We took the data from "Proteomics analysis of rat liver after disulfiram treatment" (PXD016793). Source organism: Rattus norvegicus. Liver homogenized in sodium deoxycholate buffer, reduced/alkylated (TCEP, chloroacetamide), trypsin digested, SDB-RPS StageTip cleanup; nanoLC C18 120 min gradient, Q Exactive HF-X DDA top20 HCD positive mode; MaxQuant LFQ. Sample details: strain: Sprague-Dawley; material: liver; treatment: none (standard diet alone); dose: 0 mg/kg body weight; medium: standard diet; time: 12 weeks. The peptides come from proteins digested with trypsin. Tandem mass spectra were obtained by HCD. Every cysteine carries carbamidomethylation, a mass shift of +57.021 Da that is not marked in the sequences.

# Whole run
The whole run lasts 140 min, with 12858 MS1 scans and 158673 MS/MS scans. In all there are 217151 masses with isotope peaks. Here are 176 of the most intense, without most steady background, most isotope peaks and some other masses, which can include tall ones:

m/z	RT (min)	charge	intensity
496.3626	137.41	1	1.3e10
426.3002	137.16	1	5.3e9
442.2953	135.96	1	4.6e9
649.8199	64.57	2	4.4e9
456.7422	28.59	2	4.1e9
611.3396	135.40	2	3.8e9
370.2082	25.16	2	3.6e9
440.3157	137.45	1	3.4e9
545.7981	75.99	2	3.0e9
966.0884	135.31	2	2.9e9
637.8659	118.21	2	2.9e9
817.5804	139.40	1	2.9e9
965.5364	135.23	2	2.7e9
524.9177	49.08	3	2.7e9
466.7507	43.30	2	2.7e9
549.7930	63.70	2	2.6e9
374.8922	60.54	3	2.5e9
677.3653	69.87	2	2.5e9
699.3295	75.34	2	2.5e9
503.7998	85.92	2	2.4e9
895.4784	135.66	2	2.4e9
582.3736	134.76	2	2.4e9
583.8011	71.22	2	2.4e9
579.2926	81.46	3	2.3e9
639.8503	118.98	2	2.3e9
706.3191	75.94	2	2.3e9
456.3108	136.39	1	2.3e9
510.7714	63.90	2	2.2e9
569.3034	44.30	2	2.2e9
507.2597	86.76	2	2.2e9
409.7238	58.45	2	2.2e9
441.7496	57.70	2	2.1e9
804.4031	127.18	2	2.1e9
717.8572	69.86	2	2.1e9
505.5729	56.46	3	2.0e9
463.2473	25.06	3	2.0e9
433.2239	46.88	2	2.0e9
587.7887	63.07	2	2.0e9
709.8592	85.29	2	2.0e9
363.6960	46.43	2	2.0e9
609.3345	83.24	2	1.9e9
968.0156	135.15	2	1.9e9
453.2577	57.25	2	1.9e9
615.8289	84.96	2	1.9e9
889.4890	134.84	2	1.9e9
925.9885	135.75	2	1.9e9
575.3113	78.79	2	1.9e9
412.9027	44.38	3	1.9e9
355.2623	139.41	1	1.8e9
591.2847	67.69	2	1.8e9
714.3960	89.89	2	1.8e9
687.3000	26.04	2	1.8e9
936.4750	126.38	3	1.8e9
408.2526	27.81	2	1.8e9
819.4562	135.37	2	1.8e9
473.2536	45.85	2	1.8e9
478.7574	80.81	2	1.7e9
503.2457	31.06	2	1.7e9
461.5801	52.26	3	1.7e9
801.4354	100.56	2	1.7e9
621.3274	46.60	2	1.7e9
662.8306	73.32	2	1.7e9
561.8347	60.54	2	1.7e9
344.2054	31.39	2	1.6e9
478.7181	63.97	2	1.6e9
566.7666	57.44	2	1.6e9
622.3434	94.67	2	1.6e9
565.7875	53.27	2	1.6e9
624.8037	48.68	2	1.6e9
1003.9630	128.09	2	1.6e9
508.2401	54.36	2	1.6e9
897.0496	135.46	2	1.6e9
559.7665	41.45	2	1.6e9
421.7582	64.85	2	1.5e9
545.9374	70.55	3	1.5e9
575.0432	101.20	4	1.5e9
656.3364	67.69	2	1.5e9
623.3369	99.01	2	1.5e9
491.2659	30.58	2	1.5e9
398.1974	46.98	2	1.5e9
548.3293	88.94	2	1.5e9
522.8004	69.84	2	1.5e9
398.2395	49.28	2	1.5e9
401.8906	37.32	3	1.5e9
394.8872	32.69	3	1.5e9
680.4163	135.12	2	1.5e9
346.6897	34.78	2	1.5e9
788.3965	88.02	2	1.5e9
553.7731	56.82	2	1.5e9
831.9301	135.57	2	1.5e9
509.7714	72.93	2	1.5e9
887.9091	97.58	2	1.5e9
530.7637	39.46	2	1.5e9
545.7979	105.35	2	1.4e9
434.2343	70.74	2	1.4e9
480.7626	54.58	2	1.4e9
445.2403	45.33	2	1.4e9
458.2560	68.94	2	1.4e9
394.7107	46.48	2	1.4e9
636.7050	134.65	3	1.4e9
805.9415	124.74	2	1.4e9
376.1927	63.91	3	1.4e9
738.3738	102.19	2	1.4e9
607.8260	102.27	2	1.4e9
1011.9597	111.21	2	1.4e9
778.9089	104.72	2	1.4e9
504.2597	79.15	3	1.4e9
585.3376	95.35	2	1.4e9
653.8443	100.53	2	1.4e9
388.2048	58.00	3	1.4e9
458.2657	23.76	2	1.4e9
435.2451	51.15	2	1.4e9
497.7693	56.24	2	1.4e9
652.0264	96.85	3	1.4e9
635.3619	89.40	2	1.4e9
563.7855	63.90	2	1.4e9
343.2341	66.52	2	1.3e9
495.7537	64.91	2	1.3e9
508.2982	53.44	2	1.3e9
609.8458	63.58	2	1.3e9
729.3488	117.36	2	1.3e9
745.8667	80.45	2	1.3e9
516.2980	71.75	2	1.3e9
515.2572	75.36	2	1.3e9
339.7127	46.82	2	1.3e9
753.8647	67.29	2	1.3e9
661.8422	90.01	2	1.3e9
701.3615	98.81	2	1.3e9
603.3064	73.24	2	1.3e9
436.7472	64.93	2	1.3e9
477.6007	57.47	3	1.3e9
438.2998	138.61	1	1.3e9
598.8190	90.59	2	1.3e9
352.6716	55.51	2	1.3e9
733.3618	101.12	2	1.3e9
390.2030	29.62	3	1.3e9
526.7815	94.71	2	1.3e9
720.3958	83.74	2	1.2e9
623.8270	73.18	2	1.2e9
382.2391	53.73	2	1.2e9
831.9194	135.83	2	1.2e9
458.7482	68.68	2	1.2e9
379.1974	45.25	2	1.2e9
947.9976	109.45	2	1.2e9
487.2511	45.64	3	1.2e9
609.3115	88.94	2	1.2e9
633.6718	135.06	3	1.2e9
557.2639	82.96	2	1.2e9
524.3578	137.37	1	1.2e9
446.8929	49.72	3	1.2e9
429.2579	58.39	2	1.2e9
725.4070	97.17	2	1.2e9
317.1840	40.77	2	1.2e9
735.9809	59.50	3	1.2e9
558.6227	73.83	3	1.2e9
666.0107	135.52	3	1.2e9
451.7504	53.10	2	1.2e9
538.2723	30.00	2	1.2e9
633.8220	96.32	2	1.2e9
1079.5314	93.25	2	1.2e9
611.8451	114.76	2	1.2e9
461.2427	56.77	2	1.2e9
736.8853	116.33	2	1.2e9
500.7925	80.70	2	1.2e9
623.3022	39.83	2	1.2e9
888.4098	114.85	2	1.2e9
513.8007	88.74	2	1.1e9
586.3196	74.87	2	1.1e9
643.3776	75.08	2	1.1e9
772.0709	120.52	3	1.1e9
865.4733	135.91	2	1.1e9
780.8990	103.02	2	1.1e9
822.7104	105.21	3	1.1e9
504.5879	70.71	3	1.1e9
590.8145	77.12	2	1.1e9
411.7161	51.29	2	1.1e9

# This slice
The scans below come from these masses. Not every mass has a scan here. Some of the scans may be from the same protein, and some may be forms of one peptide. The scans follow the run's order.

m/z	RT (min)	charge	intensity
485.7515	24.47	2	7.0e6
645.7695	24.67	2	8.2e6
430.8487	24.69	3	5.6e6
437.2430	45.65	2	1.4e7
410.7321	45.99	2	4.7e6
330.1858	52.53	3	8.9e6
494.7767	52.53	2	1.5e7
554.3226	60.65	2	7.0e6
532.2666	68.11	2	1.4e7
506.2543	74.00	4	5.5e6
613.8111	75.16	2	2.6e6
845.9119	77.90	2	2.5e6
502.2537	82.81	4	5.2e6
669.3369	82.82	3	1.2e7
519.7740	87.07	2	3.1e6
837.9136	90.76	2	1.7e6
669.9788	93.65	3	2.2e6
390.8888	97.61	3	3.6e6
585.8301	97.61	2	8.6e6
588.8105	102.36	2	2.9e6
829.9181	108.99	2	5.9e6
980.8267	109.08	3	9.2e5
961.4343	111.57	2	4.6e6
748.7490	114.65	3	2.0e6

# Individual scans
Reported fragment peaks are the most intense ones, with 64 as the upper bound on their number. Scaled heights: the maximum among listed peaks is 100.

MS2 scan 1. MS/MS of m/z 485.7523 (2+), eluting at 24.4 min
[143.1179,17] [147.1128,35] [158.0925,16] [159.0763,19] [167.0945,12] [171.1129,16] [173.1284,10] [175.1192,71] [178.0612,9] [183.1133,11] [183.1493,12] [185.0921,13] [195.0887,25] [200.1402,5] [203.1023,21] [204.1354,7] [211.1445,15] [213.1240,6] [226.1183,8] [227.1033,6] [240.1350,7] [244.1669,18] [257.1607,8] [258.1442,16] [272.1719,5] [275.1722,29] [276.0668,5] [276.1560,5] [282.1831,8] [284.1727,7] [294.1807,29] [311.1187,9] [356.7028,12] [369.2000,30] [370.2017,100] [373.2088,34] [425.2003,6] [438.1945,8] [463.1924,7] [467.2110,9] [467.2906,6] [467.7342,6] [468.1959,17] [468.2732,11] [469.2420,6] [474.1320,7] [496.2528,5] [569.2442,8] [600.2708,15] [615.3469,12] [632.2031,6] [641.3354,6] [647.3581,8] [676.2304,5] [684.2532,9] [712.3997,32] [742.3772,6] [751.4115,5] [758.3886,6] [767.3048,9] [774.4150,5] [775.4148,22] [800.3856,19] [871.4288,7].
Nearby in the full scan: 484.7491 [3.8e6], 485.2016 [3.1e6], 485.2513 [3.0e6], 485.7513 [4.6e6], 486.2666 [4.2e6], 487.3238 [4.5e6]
Peptide: VASLSDNHK, almost certain
Source protein: m-AAA protease-interacting protein 1, mitochondrial (Maip1, Q6AY04)
What each peak is: y1 = 147.1128, y2 = 284.1727, y5 = 600.2708, y7 = 800.3856, y8 = 871.4288, b2 = 171.1129, b3 = 258.1442, b3-H2O = 240.1350, a2 = 143.1179

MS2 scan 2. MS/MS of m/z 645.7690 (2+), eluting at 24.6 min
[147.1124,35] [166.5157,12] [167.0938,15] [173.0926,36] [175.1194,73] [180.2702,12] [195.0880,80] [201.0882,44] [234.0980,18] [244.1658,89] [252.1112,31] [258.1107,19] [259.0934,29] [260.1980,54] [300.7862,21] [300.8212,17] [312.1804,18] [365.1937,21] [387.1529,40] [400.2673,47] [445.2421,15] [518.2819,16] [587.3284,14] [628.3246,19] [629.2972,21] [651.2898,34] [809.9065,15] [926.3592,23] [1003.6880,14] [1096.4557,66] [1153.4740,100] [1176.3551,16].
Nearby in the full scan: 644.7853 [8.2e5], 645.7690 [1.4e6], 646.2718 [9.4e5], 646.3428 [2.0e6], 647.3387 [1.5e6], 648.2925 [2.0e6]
Peptide: HGGICDCQTSR, almost certain
Source protein: Mitochondrial-processing peptidase subunit alpha (Pmpca, P20069)
What each peak is: y1 = 175.1194, y5 = 651.2898, y9 = 1096.4557, y10 = 1153.4740, b2 = 195.0880, b3 = 252.1112, b4 = 365.1937, b3-H2O = 234.0980, a2 = 167.0938

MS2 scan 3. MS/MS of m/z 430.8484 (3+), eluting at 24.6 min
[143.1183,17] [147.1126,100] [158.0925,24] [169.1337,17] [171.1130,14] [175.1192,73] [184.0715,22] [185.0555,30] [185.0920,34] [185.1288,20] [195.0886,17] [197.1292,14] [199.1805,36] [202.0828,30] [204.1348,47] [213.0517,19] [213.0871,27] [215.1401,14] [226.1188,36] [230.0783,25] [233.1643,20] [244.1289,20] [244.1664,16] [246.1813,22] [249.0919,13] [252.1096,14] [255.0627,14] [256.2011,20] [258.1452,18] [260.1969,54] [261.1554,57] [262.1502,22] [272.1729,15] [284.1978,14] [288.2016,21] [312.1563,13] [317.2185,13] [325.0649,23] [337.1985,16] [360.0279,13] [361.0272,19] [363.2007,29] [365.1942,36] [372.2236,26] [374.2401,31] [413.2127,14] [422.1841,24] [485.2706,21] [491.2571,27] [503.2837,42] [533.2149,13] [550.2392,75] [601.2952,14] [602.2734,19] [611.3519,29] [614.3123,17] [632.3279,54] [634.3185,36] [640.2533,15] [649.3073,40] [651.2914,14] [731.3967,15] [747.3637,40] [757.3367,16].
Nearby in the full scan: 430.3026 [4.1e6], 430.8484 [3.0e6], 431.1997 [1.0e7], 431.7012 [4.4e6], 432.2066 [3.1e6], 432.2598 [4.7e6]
The same neutral mass as scan 2, in a different charge state and at about the same time. The peaks in common include that scan's b2, b3, b4, y1 and y5.
Peptide: HGGICDCQTSR, almost certain
Source protein: Mitochondrial-processing peptidase subunit alpha (Pmpca, P20069)
What each peak is: y1 = 175.1192, y2 = 262.1502, y3 = 363.2007, y4 = 491.2571, y5 = 651.2914, b2 = 195.0886, b3 = 252.1096, b4 = 365.1942, b6 = 640.2533, y1-NH3 = 158.0925, a4 = 337.1985

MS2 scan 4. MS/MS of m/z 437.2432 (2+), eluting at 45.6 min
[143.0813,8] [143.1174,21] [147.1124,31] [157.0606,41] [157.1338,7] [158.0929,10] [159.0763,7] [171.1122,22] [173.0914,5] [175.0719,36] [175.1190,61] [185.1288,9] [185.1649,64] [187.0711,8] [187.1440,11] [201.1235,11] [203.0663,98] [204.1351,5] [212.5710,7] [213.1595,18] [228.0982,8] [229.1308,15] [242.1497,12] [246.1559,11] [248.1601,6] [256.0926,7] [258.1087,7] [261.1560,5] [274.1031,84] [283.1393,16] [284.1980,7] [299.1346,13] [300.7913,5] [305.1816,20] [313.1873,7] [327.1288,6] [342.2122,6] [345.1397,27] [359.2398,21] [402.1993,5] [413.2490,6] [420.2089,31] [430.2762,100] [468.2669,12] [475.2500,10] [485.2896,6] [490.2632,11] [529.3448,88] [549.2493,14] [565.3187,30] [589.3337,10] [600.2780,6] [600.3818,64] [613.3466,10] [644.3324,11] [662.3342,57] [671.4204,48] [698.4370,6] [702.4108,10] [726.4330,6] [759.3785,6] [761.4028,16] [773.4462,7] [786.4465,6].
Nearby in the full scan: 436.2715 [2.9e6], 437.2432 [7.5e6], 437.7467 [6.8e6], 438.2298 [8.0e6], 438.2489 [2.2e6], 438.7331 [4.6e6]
Peptide: SDAAVAIAR, almost certain
Source protein: ATP-binding cassette, subfamily A (ABC1), member 8a (Abca8a, D3ZCF8)
What each peak is: y1 = 175.1190, y2 = 246.1559, y3 = 359.2398, y4 = 430.2762, y5 = 529.3448, y6 = 600.3818, y7 = 671.4204, y8 = 786.4465, b2 = 203.0663, b3 = 274.1031, b4 = 345.1397, y1-NH3 = 158.0929, y2-NH3 = 229.1308, y3-NH3 = 342.2122, y4-NH3 = 413.2490, b3-H2O = 256.0926, b4-H2O = 327.1288, a2 = 175.0719, AA internal = 143.0813, AV-CO internal = 143.1174, AI-CO internal = 157.1338, DA-CO internal = 159.0763, AV internal = 171.1122, AI internal = 185.1288, DA internal = 187.0711, AAV internal = 242.1497, DAA internal = 258.1087, VAI internal = 284.1980, AAVA internal = 313.1873

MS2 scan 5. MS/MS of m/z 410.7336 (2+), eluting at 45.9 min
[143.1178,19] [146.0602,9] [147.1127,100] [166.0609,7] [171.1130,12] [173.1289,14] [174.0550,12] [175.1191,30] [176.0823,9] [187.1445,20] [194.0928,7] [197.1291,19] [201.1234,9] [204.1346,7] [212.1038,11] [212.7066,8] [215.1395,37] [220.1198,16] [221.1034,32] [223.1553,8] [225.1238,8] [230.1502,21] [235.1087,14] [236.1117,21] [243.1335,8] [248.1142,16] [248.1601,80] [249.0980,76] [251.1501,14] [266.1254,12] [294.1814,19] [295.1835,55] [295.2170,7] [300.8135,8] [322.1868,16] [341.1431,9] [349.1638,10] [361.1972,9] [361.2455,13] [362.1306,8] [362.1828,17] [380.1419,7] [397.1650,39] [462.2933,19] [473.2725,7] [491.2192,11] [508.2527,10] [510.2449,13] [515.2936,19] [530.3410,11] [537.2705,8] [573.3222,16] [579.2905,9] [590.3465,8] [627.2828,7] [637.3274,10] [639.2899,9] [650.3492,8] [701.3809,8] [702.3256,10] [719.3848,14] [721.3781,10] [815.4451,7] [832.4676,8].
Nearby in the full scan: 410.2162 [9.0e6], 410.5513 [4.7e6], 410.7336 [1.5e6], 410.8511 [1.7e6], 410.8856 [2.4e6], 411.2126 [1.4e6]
Peptide: VAIM(+15.99)VSGK, almost certain
Source protein: ATP-binding cassette, subfamily A (ABC1), member 8a (Abca8a, D3ZCF8)
What each peak is: y1 = 147.1127, y2 = 204.1346, y5 = 537.2705, y6 = 650.3492, y7++ = 361.1972, b2 = 171.1130, y5-CH4SO = 473.2725, a2 = 143.1178
Likely co-fragmented peptide: MQHLEQTLTK [z=3] - y2 = 248.1601, y3 = 361.2455, b3 = 397.1650, y4 = 462.2933, y5 = 590.3465, b5 = 639.2899

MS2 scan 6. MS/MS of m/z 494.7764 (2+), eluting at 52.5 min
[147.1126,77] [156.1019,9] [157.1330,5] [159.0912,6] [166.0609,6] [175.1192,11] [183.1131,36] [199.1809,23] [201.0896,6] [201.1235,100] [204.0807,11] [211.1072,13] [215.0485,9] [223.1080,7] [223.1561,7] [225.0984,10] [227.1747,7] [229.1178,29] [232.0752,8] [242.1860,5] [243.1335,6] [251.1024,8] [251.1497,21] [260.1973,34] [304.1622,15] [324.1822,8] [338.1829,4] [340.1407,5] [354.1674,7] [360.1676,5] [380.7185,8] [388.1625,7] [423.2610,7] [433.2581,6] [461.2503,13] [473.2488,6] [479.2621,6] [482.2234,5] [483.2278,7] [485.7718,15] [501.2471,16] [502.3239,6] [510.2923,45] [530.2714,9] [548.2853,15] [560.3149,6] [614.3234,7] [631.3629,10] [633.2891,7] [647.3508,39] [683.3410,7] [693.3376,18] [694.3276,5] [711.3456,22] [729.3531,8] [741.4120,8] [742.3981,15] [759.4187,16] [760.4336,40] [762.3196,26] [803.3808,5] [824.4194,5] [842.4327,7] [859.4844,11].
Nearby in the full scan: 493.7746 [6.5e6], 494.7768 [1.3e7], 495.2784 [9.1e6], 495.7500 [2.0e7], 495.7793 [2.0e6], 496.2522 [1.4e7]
Peptide: EVLHSYLK, almost certain
Source protein: Mitochondrial-processing peptidase subunit alpha (Pmpca, P20069)
What each peak is: y1 = 147.1126, y2 = 260.1973, y3 = 423.2610, y4 = 510.2923, y5 = 647.3508, y5++ = 324.1822, y6 = 760.4336, y6++ = 380.7185, b2 = 229.1178, b4 = 479.2621, b6 = 729.3531, b7 = 842.4327, y2-H2O = 242.1860, b2-H2O = 211.1072, b4-H2O = 461.2503, b5-H2O = 548.2853, b6-H2O = 711.3456, b7-H2O = 824.4194, a2 = 201.1235, parent-H2O++ = 485.7718, SY-CO internal = 223.1080, LH-CO internal = 223.1561, HS internal = 225.0984, SY internal = 251.1024, LH internal = 251.1497, LHS internal = 338.1829, HSY internal = 388.1625, LHSY internal = 501.2471

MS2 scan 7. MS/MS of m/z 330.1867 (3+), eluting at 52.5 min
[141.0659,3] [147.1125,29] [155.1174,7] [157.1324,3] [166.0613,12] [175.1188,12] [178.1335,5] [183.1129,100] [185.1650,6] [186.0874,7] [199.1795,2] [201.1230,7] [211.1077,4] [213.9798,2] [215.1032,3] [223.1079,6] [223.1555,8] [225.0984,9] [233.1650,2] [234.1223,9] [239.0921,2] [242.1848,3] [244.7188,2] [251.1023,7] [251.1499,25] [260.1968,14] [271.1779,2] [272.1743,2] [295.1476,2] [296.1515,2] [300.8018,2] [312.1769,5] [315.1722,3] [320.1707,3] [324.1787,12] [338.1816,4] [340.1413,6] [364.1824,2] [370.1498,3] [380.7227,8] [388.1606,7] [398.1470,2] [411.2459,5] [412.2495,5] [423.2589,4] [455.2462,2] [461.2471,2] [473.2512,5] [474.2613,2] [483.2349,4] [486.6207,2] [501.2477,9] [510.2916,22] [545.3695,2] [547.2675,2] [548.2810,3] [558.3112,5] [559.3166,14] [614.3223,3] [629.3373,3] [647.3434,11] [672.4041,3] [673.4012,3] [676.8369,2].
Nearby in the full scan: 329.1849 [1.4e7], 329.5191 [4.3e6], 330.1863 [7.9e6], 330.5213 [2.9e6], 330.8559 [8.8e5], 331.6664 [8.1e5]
The same neutral mass as scan 6, at another charge and at about the same time. Recurring here: that scan's y1, y2, y3, y4, y5, y5++ and y6++.
Peptide: EVLHSYLK, almost certain
Source protein: Mitochondrial-processing peptidase subunit alpha (Pmpca, P20069)
What each peak is: y1 = 147.1125, y2 = 260.1968, y3 = 423.2589, y4 = 510.2916, y5 = 647.3434, y5++ = 324.1787, y6++ = 380.7227, y2-H2O = 242.1848, y5-H2O = 629.3373, y5-H2O++ = 315.1722, b2-H2O = 211.1077, b4-H2O = 461.2471, b5-H2O = 548.2810, a2 = 201.1230, LHS-H2O internal = 320.1707, LHS internal = 338.1816, HSY-H2O internal = 370.1498, HSY internal = 388.1606, LHSY internal = 501.2477

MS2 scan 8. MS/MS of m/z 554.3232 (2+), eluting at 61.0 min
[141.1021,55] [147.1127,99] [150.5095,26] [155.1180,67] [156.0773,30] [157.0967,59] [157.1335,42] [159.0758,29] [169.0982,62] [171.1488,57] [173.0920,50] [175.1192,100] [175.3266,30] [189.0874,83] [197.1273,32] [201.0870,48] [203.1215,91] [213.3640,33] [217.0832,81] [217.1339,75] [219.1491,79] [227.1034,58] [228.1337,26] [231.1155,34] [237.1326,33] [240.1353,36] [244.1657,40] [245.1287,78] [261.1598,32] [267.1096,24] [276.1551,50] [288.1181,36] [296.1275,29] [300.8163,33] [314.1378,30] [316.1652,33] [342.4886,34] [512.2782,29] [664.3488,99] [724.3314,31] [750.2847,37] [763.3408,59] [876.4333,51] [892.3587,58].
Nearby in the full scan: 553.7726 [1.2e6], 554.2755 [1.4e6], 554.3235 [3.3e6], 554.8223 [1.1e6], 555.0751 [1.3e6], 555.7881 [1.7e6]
Peptide: none found

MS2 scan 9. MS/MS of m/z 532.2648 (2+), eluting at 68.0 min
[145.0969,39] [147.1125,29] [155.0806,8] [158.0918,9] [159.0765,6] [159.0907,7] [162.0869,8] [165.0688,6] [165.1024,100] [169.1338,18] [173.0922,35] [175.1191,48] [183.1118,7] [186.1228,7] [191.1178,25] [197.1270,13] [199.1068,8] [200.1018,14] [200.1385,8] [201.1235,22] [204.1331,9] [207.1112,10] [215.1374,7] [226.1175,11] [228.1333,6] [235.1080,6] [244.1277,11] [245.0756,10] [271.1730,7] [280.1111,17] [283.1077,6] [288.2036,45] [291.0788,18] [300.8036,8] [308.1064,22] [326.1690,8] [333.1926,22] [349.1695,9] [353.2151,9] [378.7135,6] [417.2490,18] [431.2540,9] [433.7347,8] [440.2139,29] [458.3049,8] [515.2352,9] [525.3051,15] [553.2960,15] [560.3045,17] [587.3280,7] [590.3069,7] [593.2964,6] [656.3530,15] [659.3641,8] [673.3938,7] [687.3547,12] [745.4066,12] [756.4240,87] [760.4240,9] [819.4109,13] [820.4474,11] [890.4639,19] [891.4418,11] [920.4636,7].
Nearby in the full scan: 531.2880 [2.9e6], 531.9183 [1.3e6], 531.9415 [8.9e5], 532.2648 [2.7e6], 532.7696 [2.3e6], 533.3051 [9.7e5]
Peptide: FCPVENIGK, almost certain
Source protein: Mitochondrial-processing peptidase subunit alpha (Pmpca, P20069)
What each peak is: y1 = 147.1125, y2 = 204.1331, y4 = 431.2540, y5 = 560.3045, y6 = 659.3641, y7 = 756.4240, y7++ = 378.7135, b2 = 308.1064, y2-H2O = 186.1228, a2 = 280.1111

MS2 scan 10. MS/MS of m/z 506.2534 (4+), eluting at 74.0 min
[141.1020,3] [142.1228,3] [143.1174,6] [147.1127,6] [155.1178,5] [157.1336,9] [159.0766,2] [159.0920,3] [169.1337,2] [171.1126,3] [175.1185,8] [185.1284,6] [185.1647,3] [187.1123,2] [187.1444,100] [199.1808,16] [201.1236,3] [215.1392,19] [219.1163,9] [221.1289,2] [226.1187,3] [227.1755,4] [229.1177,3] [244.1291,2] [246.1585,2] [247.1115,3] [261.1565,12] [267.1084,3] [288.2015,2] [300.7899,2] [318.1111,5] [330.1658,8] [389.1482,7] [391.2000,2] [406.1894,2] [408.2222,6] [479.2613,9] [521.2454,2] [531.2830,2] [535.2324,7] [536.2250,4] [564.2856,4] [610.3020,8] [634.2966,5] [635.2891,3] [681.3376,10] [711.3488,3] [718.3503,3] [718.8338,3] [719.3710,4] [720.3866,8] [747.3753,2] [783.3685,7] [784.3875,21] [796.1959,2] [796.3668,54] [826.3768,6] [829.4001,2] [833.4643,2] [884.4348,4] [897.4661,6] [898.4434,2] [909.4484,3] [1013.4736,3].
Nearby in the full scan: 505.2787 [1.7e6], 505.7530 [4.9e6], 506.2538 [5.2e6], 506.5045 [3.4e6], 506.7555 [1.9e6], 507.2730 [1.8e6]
Peptide: M(+15.99)VLAGVGVEHEHLVECAR, highly likely
Source protein: Mitochondrial-processing peptidase subunit alpha (Pmpca, P20069)
What each peak is: y1 = 175.1185, y2 = 246.1585, y3 = 406.1894, y4 = 535.2324, y5 = 634.2966, y6 = 747.3753, y7 = 884.4348, y8 = 1013.4736, y12++ = 718.3503, b2 = 247.1115, a2 = 219.1163

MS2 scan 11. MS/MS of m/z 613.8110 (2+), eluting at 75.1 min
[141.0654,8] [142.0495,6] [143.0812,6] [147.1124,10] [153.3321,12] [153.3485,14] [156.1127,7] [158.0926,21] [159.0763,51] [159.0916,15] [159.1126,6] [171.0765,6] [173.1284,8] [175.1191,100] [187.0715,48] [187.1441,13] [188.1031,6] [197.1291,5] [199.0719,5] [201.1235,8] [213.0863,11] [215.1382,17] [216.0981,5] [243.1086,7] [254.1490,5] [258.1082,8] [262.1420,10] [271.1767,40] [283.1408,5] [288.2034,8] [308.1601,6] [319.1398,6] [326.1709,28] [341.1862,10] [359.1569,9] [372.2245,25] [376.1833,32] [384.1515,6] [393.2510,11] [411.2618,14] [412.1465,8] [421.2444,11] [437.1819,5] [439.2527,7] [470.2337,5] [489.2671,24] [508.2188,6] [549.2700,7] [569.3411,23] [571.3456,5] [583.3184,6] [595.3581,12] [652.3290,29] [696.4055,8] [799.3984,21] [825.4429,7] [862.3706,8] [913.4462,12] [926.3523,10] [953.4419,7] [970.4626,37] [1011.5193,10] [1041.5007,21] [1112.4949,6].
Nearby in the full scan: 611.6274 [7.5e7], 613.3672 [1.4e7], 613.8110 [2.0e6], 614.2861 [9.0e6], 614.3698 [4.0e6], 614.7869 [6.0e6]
Peptide: NTWEILEHGK, highly likely
Source protein: Thiosulfate sulfurtransferase like domain containing 3 (Tstd3, A0ABK0LHM8)
What each peak is: y1 = 147.1124, y4 = 470.2337, y5 = 583.3184, y6 = 696.4055, y7 = 825.4429, y8 = 1011.5193, b2 = 216.0981, b2-NH3 = 199.0719, a2 = 188.1031, Imm-W = 159.0916

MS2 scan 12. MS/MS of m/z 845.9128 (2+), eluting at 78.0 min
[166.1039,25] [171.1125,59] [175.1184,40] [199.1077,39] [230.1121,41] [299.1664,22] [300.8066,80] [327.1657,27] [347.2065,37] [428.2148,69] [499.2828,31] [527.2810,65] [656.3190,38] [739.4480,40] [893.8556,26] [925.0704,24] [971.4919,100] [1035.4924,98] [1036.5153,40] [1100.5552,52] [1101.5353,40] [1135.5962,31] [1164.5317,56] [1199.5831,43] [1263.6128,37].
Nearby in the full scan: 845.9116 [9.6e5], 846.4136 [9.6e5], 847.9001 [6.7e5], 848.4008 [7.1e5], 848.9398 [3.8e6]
Peptide: TPTQVEPLNM(+15.99)EIM(+15.99)R, highly likely
Source protein: ATP-binding cassette, subfamily A (ABC1), member 8a (Abca8a, D3ZCF8)
What each peak is: y1 = 175.1184, y8 = 1035.4924, y9 = 1164.5317, y10 = 1263.6128, b2 = 199.1077, b4 = 428.2148, b5 = 527.2810, b6 = 656.3190, y8-CH4SO = 971.4919, a2 = 171.1125, a5 = 499.2828, TQ internal = 230.1121, PTQ internal = 327.1657

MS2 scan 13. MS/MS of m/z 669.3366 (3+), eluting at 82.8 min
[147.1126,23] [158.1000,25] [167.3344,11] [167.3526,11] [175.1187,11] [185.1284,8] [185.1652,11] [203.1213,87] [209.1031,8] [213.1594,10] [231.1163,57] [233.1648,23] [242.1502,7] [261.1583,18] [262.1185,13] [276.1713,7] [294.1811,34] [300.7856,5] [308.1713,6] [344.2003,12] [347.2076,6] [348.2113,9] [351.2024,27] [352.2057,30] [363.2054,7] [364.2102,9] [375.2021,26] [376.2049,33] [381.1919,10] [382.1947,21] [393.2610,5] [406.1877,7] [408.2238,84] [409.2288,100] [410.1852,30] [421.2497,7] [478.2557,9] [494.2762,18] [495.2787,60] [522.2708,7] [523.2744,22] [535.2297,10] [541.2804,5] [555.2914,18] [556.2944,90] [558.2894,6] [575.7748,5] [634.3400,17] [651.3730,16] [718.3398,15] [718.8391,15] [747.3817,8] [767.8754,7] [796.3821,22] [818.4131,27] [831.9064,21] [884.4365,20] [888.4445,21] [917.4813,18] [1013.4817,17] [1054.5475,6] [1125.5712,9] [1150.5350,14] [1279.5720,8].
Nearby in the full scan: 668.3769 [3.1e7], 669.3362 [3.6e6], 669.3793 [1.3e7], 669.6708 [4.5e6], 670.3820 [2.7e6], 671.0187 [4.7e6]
Compared with scan 10, this peptide measures about 16.00 Da lighter. The peaks in common include that scan's y1, y3, y4, y6, y7, y8 and y12++. Moved by the same mass: that scan's b2 to 231.1163.
Peptide: MVLAGVGVEHEHLVECAR, almost certain
Source protein: Mitochondrial-processing peptidase subunit alpha (Pmpca, P20069)
What each peak is: y1 = 175.1187, y3 = 406.1877, y4 = 535.2297, y6 = 747.3817, y7 = 884.4365, y8 = 1013.4817, y9 = 1150.5350, y9++ = 575.7748, y10 = 1279.5720, y12++ = 718.3398, y13++ = 767.8754, y14++ = 796.3821, y15++ = 831.9064, y16++ = 888.4445, b2 = 231.1163, b3 = 344.2003, a2 = 203.1213, LAG internal = 242.1502, y12++ iso1 = 718.8391

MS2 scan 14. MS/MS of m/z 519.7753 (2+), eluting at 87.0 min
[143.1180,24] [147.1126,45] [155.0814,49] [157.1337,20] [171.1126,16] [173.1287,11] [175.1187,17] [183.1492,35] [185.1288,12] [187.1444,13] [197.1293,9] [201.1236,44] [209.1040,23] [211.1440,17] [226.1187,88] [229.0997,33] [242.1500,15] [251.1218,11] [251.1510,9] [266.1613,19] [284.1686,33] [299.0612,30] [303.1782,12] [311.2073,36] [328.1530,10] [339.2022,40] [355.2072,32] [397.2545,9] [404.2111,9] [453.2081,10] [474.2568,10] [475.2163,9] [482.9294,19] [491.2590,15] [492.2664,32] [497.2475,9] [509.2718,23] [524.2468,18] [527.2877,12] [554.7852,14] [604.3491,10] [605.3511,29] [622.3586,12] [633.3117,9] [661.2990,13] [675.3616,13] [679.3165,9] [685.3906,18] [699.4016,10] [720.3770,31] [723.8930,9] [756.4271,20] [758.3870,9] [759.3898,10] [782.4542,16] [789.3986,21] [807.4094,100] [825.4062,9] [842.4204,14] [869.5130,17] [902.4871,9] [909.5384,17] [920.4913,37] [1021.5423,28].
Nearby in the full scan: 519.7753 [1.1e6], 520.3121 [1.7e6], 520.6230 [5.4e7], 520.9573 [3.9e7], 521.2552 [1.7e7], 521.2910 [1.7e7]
Peptide: unknown

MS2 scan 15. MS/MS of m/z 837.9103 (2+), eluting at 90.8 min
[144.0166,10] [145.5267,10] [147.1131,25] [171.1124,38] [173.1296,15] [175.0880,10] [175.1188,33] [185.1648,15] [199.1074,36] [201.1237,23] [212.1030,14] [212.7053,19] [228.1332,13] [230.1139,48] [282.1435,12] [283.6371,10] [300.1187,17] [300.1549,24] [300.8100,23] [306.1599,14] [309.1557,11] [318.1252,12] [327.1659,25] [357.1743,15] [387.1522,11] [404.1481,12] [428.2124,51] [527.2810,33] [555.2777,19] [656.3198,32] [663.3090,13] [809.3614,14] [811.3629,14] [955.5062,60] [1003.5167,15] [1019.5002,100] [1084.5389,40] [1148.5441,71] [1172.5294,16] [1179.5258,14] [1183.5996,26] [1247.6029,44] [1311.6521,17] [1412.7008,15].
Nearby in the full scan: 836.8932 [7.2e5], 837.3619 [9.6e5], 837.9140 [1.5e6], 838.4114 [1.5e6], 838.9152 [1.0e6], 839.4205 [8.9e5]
Relative to scan 12, the neutral mass is about 16.00 Da lighter. The peaks in common include that scan's b2, b4, b5, b6 and y1. Moved by the same mass: that scan's y8 to 1019.5002, y9 to 1148.5441, y10 to 1247.6029.
Peptide: TPTQVEPLNM(+15.99)EIMR, highly likely; else TPTQVEPLNMEIM(+15.99)R, less likely
Source protein: ATP-binding cassette, subfamily A (ABC1), member 8a (Abca8a, D3ZCF8)
What each peak is for the first candidate: y1 = 175.1188, y2 = 306.1599, y6 = 809.3614, y8 = 1019.5002, y9 = 1148.5441, y10 = 1247.6029, b2 = 199.1074, b3 = 300.1549, b4 = 428.2124, b5 = 527.2810, b6 = 656.3198, y8-CH4SO = 955.5062, y9-CH4SO = 1084.5389, b3-H2O = 282.1435, a2 = 171.1124, TQ-H2O internal = 212.1030, QV internal = 228.1332, TQ internal = 230.1139, PTQ-H2O internal = 309.1557, PTQ internal = 327.1659, QVE internal = 357.1743, PTQVE internal = 555.2777

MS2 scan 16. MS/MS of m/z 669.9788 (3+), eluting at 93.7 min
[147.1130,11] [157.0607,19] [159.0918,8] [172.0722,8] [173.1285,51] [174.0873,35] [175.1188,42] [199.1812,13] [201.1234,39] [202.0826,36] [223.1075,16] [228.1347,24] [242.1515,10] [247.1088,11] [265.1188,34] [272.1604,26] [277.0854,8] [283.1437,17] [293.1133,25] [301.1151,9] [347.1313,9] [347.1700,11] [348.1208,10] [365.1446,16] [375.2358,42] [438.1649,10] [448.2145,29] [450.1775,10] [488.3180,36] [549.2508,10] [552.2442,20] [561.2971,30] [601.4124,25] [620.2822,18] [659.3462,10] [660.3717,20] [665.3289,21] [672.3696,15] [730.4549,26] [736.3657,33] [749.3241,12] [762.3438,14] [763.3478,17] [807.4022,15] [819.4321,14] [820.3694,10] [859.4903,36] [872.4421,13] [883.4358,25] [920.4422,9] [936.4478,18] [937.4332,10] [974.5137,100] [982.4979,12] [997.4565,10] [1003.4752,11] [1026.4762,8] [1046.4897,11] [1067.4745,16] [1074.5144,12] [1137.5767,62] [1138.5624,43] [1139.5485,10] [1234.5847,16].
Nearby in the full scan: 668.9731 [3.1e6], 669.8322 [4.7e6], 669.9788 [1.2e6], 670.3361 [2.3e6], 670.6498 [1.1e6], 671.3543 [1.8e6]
Peptide: GALLTTHYMAEAEAVCDR, highly likely
Source protein: ATP-binding cassette, subfamily A (ABC1), member 8a (Abca8a, D3ZCF8)
What each peak is: y1 = 175.1188, y3 = 450.1775, y4 = 549.2508, y5 = 620.2822, y6 = 749.3241, y7 = 820.3694, b3 = 242.1515

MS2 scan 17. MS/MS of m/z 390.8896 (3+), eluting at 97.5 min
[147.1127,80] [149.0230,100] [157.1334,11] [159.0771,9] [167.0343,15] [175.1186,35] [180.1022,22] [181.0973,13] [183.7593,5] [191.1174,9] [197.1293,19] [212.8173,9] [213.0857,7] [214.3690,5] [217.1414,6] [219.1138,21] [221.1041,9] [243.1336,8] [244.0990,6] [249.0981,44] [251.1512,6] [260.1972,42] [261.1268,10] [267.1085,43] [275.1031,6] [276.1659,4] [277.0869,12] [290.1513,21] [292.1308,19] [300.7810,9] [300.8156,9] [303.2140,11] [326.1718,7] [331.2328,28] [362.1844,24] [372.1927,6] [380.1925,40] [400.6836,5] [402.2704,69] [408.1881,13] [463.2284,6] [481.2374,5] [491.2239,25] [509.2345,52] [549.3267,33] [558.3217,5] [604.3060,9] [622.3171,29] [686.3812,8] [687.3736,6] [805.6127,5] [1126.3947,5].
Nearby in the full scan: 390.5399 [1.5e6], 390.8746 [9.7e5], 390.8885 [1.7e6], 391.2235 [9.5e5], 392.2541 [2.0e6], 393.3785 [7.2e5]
Peptide: EHLEIFAAIK, almost certain
Source protein: ATP-binding cassette, subfamily A (ABC1), member 8a (Abca8a, D3ZCF8)
What each peak is: y1 = 147.1127, y2 = 260.1972, y3 = 331.2328, y4 = 402.2704, b2 = 267.1085, b3 = 380.1925, b4 = 509.2345, b5 = 622.3171, b2-H2O = 249.0981, b3-H2O = 362.1844, b4-H2O = 491.2239, b5-H2O = 604.3060, a4 = 481.2374, FA-CO internal = 191.1174, FA internal = 219.1138, LE internal = 243.1336, HL internal = 251.1512, FAA internal = 290.1513

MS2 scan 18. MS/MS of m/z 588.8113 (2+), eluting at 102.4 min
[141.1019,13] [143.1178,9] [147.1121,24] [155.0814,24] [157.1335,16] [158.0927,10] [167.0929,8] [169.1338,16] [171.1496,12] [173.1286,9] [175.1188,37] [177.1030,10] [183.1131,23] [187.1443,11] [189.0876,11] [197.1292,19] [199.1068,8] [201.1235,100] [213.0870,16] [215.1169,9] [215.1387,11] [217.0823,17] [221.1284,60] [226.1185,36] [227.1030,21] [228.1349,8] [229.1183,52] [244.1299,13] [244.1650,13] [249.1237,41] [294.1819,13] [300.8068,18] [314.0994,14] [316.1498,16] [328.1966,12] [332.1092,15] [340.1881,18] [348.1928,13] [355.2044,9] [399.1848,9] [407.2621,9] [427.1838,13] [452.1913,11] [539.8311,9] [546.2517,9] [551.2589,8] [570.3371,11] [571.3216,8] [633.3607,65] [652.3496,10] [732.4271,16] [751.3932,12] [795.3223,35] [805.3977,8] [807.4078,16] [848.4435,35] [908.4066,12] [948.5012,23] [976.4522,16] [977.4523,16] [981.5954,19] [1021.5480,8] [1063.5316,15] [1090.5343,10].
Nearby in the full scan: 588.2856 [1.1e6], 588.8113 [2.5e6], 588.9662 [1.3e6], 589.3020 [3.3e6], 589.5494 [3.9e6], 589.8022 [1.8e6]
Peptide: LDSEVPEIFK, almost certain
Source protein: Prospero homeobox 1 (Prox1, A0A8I6A8R7)
What each peak is: y1 = 147.1121, y2 = 294.1819, y3 = 407.2621, y5 = 633.3607, y6 = 732.4271, y8 = 948.5012, y9 = 1063.5316, b2 = 229.1183, b3 = 316.1498, b4-H2O = 427.1838, a2 = 201.1235, DSE-H2O internal = 314.0994, DSE internal = 332.1092, PEI internal = 340.1881

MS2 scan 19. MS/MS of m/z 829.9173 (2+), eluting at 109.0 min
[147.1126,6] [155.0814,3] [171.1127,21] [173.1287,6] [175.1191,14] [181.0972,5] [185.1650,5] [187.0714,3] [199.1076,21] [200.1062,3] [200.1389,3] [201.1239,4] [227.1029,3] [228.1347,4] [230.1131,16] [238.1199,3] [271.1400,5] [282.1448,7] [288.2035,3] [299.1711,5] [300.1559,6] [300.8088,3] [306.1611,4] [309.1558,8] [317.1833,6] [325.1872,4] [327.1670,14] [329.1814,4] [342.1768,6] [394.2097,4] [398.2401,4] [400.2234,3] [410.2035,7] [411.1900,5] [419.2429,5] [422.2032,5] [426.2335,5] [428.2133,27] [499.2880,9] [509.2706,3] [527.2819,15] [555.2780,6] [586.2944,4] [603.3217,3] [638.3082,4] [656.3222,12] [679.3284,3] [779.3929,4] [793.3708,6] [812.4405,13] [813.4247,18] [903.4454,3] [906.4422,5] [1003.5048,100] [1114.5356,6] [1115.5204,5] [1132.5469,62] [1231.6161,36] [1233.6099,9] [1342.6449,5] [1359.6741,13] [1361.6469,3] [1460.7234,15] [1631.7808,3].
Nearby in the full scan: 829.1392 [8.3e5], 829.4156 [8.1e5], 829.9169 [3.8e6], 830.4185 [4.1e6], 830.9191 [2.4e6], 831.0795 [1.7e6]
Compared with scan 15, this peptide measures about 15.99 Da lighter. The peaks in common include that scan's b2, b3, b4, b5, b6, y1 and y2. Shifted by that mass: that scan's y6 to 793.3708, y8 to 1003.5048, y9 to 1132.5469, y10 to 1231.6161.
Peptide: TPTQVEPLNMEIMR, almost certain
Source protein: ATP-binding cassette, subfamily A (ABC1), member 8a (Abca8a, D3ZCF8)
What each peak is: y1 = 175.1191, y2 = 306.1611, y3 = 419.2429, y5 = 679.3284, y6 = 793.3708, y8 = 1003.5048, y9 = 1132.5469, y10 = 1231.6161, y11 = 1359.6741, y12 = 1460.7234, y13++ = 779.3929, b2 = 199.1076, b3 = 300.1559, b4 = 428.2133, b5 = 527.2819, b6 = 656.3222, y9-H2O = 1114.5356, y9-NH3 = 1115.5204, y11-NH3 = 1342.6449, b2-H2O = 181.0972, b3-H2O = 282.1448, b4-H2O = 410.2035, b4-NH3 = 411.1900, b5-H2O = 509.2706, b6-H2O = 638.3082, a2 = 171.1127, a5 = 499.2880, QV-CO internal = 200.1389, EP internal = 227.1029, QV internal = 228.1347, TQ internal = 230.1131, PTQ-H2O internal = 309.1558, PLN internal = 325.1872, PTQ internal = 327.1670, TQV internal = 329.1814, PTQV internal = 426.2335, PTQVE internal = 555.2780

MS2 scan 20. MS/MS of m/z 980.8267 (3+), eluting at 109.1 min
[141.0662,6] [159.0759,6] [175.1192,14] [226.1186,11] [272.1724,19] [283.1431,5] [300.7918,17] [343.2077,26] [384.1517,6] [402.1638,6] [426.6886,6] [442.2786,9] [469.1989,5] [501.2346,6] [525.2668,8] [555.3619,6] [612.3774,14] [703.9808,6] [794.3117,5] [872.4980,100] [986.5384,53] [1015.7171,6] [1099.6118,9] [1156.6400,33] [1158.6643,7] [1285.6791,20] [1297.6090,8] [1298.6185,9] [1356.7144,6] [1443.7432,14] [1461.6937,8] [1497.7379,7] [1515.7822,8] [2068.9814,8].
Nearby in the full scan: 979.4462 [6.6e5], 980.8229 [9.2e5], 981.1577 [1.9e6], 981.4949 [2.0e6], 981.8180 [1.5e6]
Peptide: AGGTN(+0.98)GGSGNKPQGLEASAEGLNPYGLVAPR, more likely than not; else AGGTNGGSGNKPQGLEASAEGLNPYGLVAPR as its M+1 isotope, less likely
Source protein: FERM domain containing kindlin 3 (Fermt3, B2GVB9)
What each peak is for the first candidate: y1 = 175.1192, y2 = 272.1724, y3 = 343.2077, y4 = 442.2786, y5 = 555.3619, y6 = 612.3774, y8 = 872.4980, y9 = 986.5384, y10 = 1099.6118, y11 = 1156.6400, y12 = 1285.6791, y13 = 1356.7144, y14 = 1443.7432, b5 = 402.1638, b15 = 1297.6090, b23 = 2068.9814, b5-H2O = 384.1517, GT-H2O internal = 141.0662, GT internal = 159.0759, PQ internal = 226.1186, PQGLE internal = 525.2668, b15 iso1 = 1298.6185

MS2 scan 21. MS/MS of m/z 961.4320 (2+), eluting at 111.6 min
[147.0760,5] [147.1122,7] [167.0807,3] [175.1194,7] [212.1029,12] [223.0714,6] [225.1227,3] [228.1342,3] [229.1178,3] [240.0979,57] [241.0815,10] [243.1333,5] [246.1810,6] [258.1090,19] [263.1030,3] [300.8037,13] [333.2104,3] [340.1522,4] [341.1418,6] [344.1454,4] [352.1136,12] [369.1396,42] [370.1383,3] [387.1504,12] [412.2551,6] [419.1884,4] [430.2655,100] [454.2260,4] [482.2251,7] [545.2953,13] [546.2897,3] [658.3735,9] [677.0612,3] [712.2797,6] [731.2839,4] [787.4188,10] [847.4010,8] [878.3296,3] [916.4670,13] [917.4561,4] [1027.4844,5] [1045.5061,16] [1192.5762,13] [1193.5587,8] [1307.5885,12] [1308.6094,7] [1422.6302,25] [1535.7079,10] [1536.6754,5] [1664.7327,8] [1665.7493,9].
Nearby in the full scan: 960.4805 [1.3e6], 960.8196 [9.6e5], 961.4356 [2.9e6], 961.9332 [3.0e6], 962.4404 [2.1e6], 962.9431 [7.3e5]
Peptide: EQELDDFEEELDPSVK, almost certain
Source protein: ATP-binding cassette, subfamily A (ABC1), member 8a (Abca8a, D3ZCF8)
What each peak is: y1 = 147.1122, y2 = 246.1810, y3 = 333.2104, y4 = 430.2655, y5 = 545.2953, y6 = 658.3735, y7 = 787.4188, y8 = 916.4670, y9 = 1045.5061, y10 = 1192.5762, y11 = 1307.5885, y12 = 1422.6302, y13 = 1535.7079, y14 = 1664.7327, b2 = 258.1090, b3 = 387.1504, y4-H2O = 412.2551, y9-H2O = 1027.4844, b2-H2O = 240.0979, b2-NH3 = 241.0815, b3-H2O = 369.1396, b4-H2O = 482.2251, b6-H2O = 712.2797, EL-H2O internal = 225.1227, LD internal = 229.1178, EL internal = 243.1333, DF internal = 263.1030, LDD internal = 344.1454, y14 iso1 = 1665.7493

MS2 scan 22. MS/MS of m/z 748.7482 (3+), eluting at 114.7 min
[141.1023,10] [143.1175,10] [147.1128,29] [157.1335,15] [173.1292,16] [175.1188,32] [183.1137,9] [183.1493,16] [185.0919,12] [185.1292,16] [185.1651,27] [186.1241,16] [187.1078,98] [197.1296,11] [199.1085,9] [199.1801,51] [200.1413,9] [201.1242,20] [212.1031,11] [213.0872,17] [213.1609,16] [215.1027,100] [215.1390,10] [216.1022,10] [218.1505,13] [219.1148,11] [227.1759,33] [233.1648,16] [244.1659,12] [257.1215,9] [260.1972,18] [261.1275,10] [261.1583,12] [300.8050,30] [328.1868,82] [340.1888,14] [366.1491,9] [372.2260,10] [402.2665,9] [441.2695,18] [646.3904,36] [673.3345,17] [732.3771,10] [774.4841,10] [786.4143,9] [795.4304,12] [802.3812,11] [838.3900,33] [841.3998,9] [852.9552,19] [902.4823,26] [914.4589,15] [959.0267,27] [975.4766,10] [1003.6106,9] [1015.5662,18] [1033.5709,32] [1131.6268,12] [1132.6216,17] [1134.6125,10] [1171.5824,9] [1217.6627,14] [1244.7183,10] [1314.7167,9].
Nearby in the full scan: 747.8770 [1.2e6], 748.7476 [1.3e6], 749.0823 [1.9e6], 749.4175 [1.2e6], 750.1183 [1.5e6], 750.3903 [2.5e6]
Peptide: DVIIVDCGKIEVEKPFAIAK, almost certain
Source protein: Peptidyl-prolyl cis-trans isomerase B (Ppib, P24368)
What each peak is: y1 = 147.1128, y2 = 218.1505, y4 = 402.2665, y6 = 646.3904, y7 = 774.4841, y10 = 1131.6268, y11 = 1244.7183, y14++ = 795.4304, y15++ = 852.9552, y16++ = 902.4823, y17++ = 959.0267, y18++ = 1015.5662, b2 = 215.1027, b3 = 328.1868, b4 = 441.2695, y2-NH3 = 201.1242, a2 = 187.1078, AI-CO internal = 157.1335, AI internal = 185.1292, VI-CO internal = 185.1651, GK internal = 186.1241, II-CO internal = 199.1801, VI internal = 213.1609, II internal = 227.1759, y10 iso1 = 1132.6216

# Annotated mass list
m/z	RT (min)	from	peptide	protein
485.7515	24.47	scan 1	VASLSDNHK	Maip1
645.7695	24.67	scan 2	HGGICDCQTSR	Pmpca
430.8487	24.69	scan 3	HGGICDCQTSR	Pmpca
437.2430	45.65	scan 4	SDAAVAIAR	Abca8a
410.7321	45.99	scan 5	VAIM(+15.99)VSGK	Abca8a
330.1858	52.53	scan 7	EVLHSYLK	Pmpca
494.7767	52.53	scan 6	EVLHSYLK	Pmpca
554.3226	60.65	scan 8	not assigned	-
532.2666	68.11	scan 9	FCPVENIGK	Pmpca
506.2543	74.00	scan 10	M(+15.99)VLAGVGVEHEHLVECAR	Pmpca
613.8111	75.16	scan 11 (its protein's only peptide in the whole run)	NTWEILEHGK	Tstd3 (rests on one peptide)
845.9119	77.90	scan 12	TPTQVEPLNM(+15.99)EIM(+15.99)R	Abca8a
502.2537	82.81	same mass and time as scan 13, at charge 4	MVLAGVGVEHEHLVECAR	Pmpca
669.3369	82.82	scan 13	MVLAGVGVEHEHLVECAR	Pmpca
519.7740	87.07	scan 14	not assigned	-
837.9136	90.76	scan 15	TPTQVEPLNM(+15.99)EIMR (site uncertain)	Abca8a
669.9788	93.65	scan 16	GALLTTHYMAEAEAVCDR	Abca8a
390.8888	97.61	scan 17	EHLEIFAAIK	Abca8a
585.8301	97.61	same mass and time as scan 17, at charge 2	EHLEIFAAIK	Abca8a
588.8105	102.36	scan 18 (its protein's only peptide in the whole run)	LDSEVPEIFK	Prox1 (rests on one peptide)
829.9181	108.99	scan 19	TPTQVEPLNMEIMR	Abca8a
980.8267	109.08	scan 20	AGGTN(+0.98)GGSGNKPQGLEASAEGLNPYGLVAPR (uncertain)	Fermt3
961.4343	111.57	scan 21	EQELDDFEEELDPSVK	Abca8a
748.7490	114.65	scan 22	DVIIVDCGKIEVEKPFAIAK	Ppib

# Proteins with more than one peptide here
- Scans 2, 3, 6, 7, 9, 10 and 13: 4 peptides of Mitochondrial-processing peptidase subunit alpha (Pmpca, P20069). These scans cover residues 135-145, 223-231, 235-242 and 250-267 of its 524 residues.
- Scans 4, 5, 12, 15, 16, 17, 19 and 21: 6 peptides of ATP-binding cassette, subfamily A (ABC1), member 8a (Abca8a, D3ZCF8). These scans cover residues 1381-1390, 1395-1403, 1473-1498, 1524-1537 and 1600-1615 of its 1624 residues.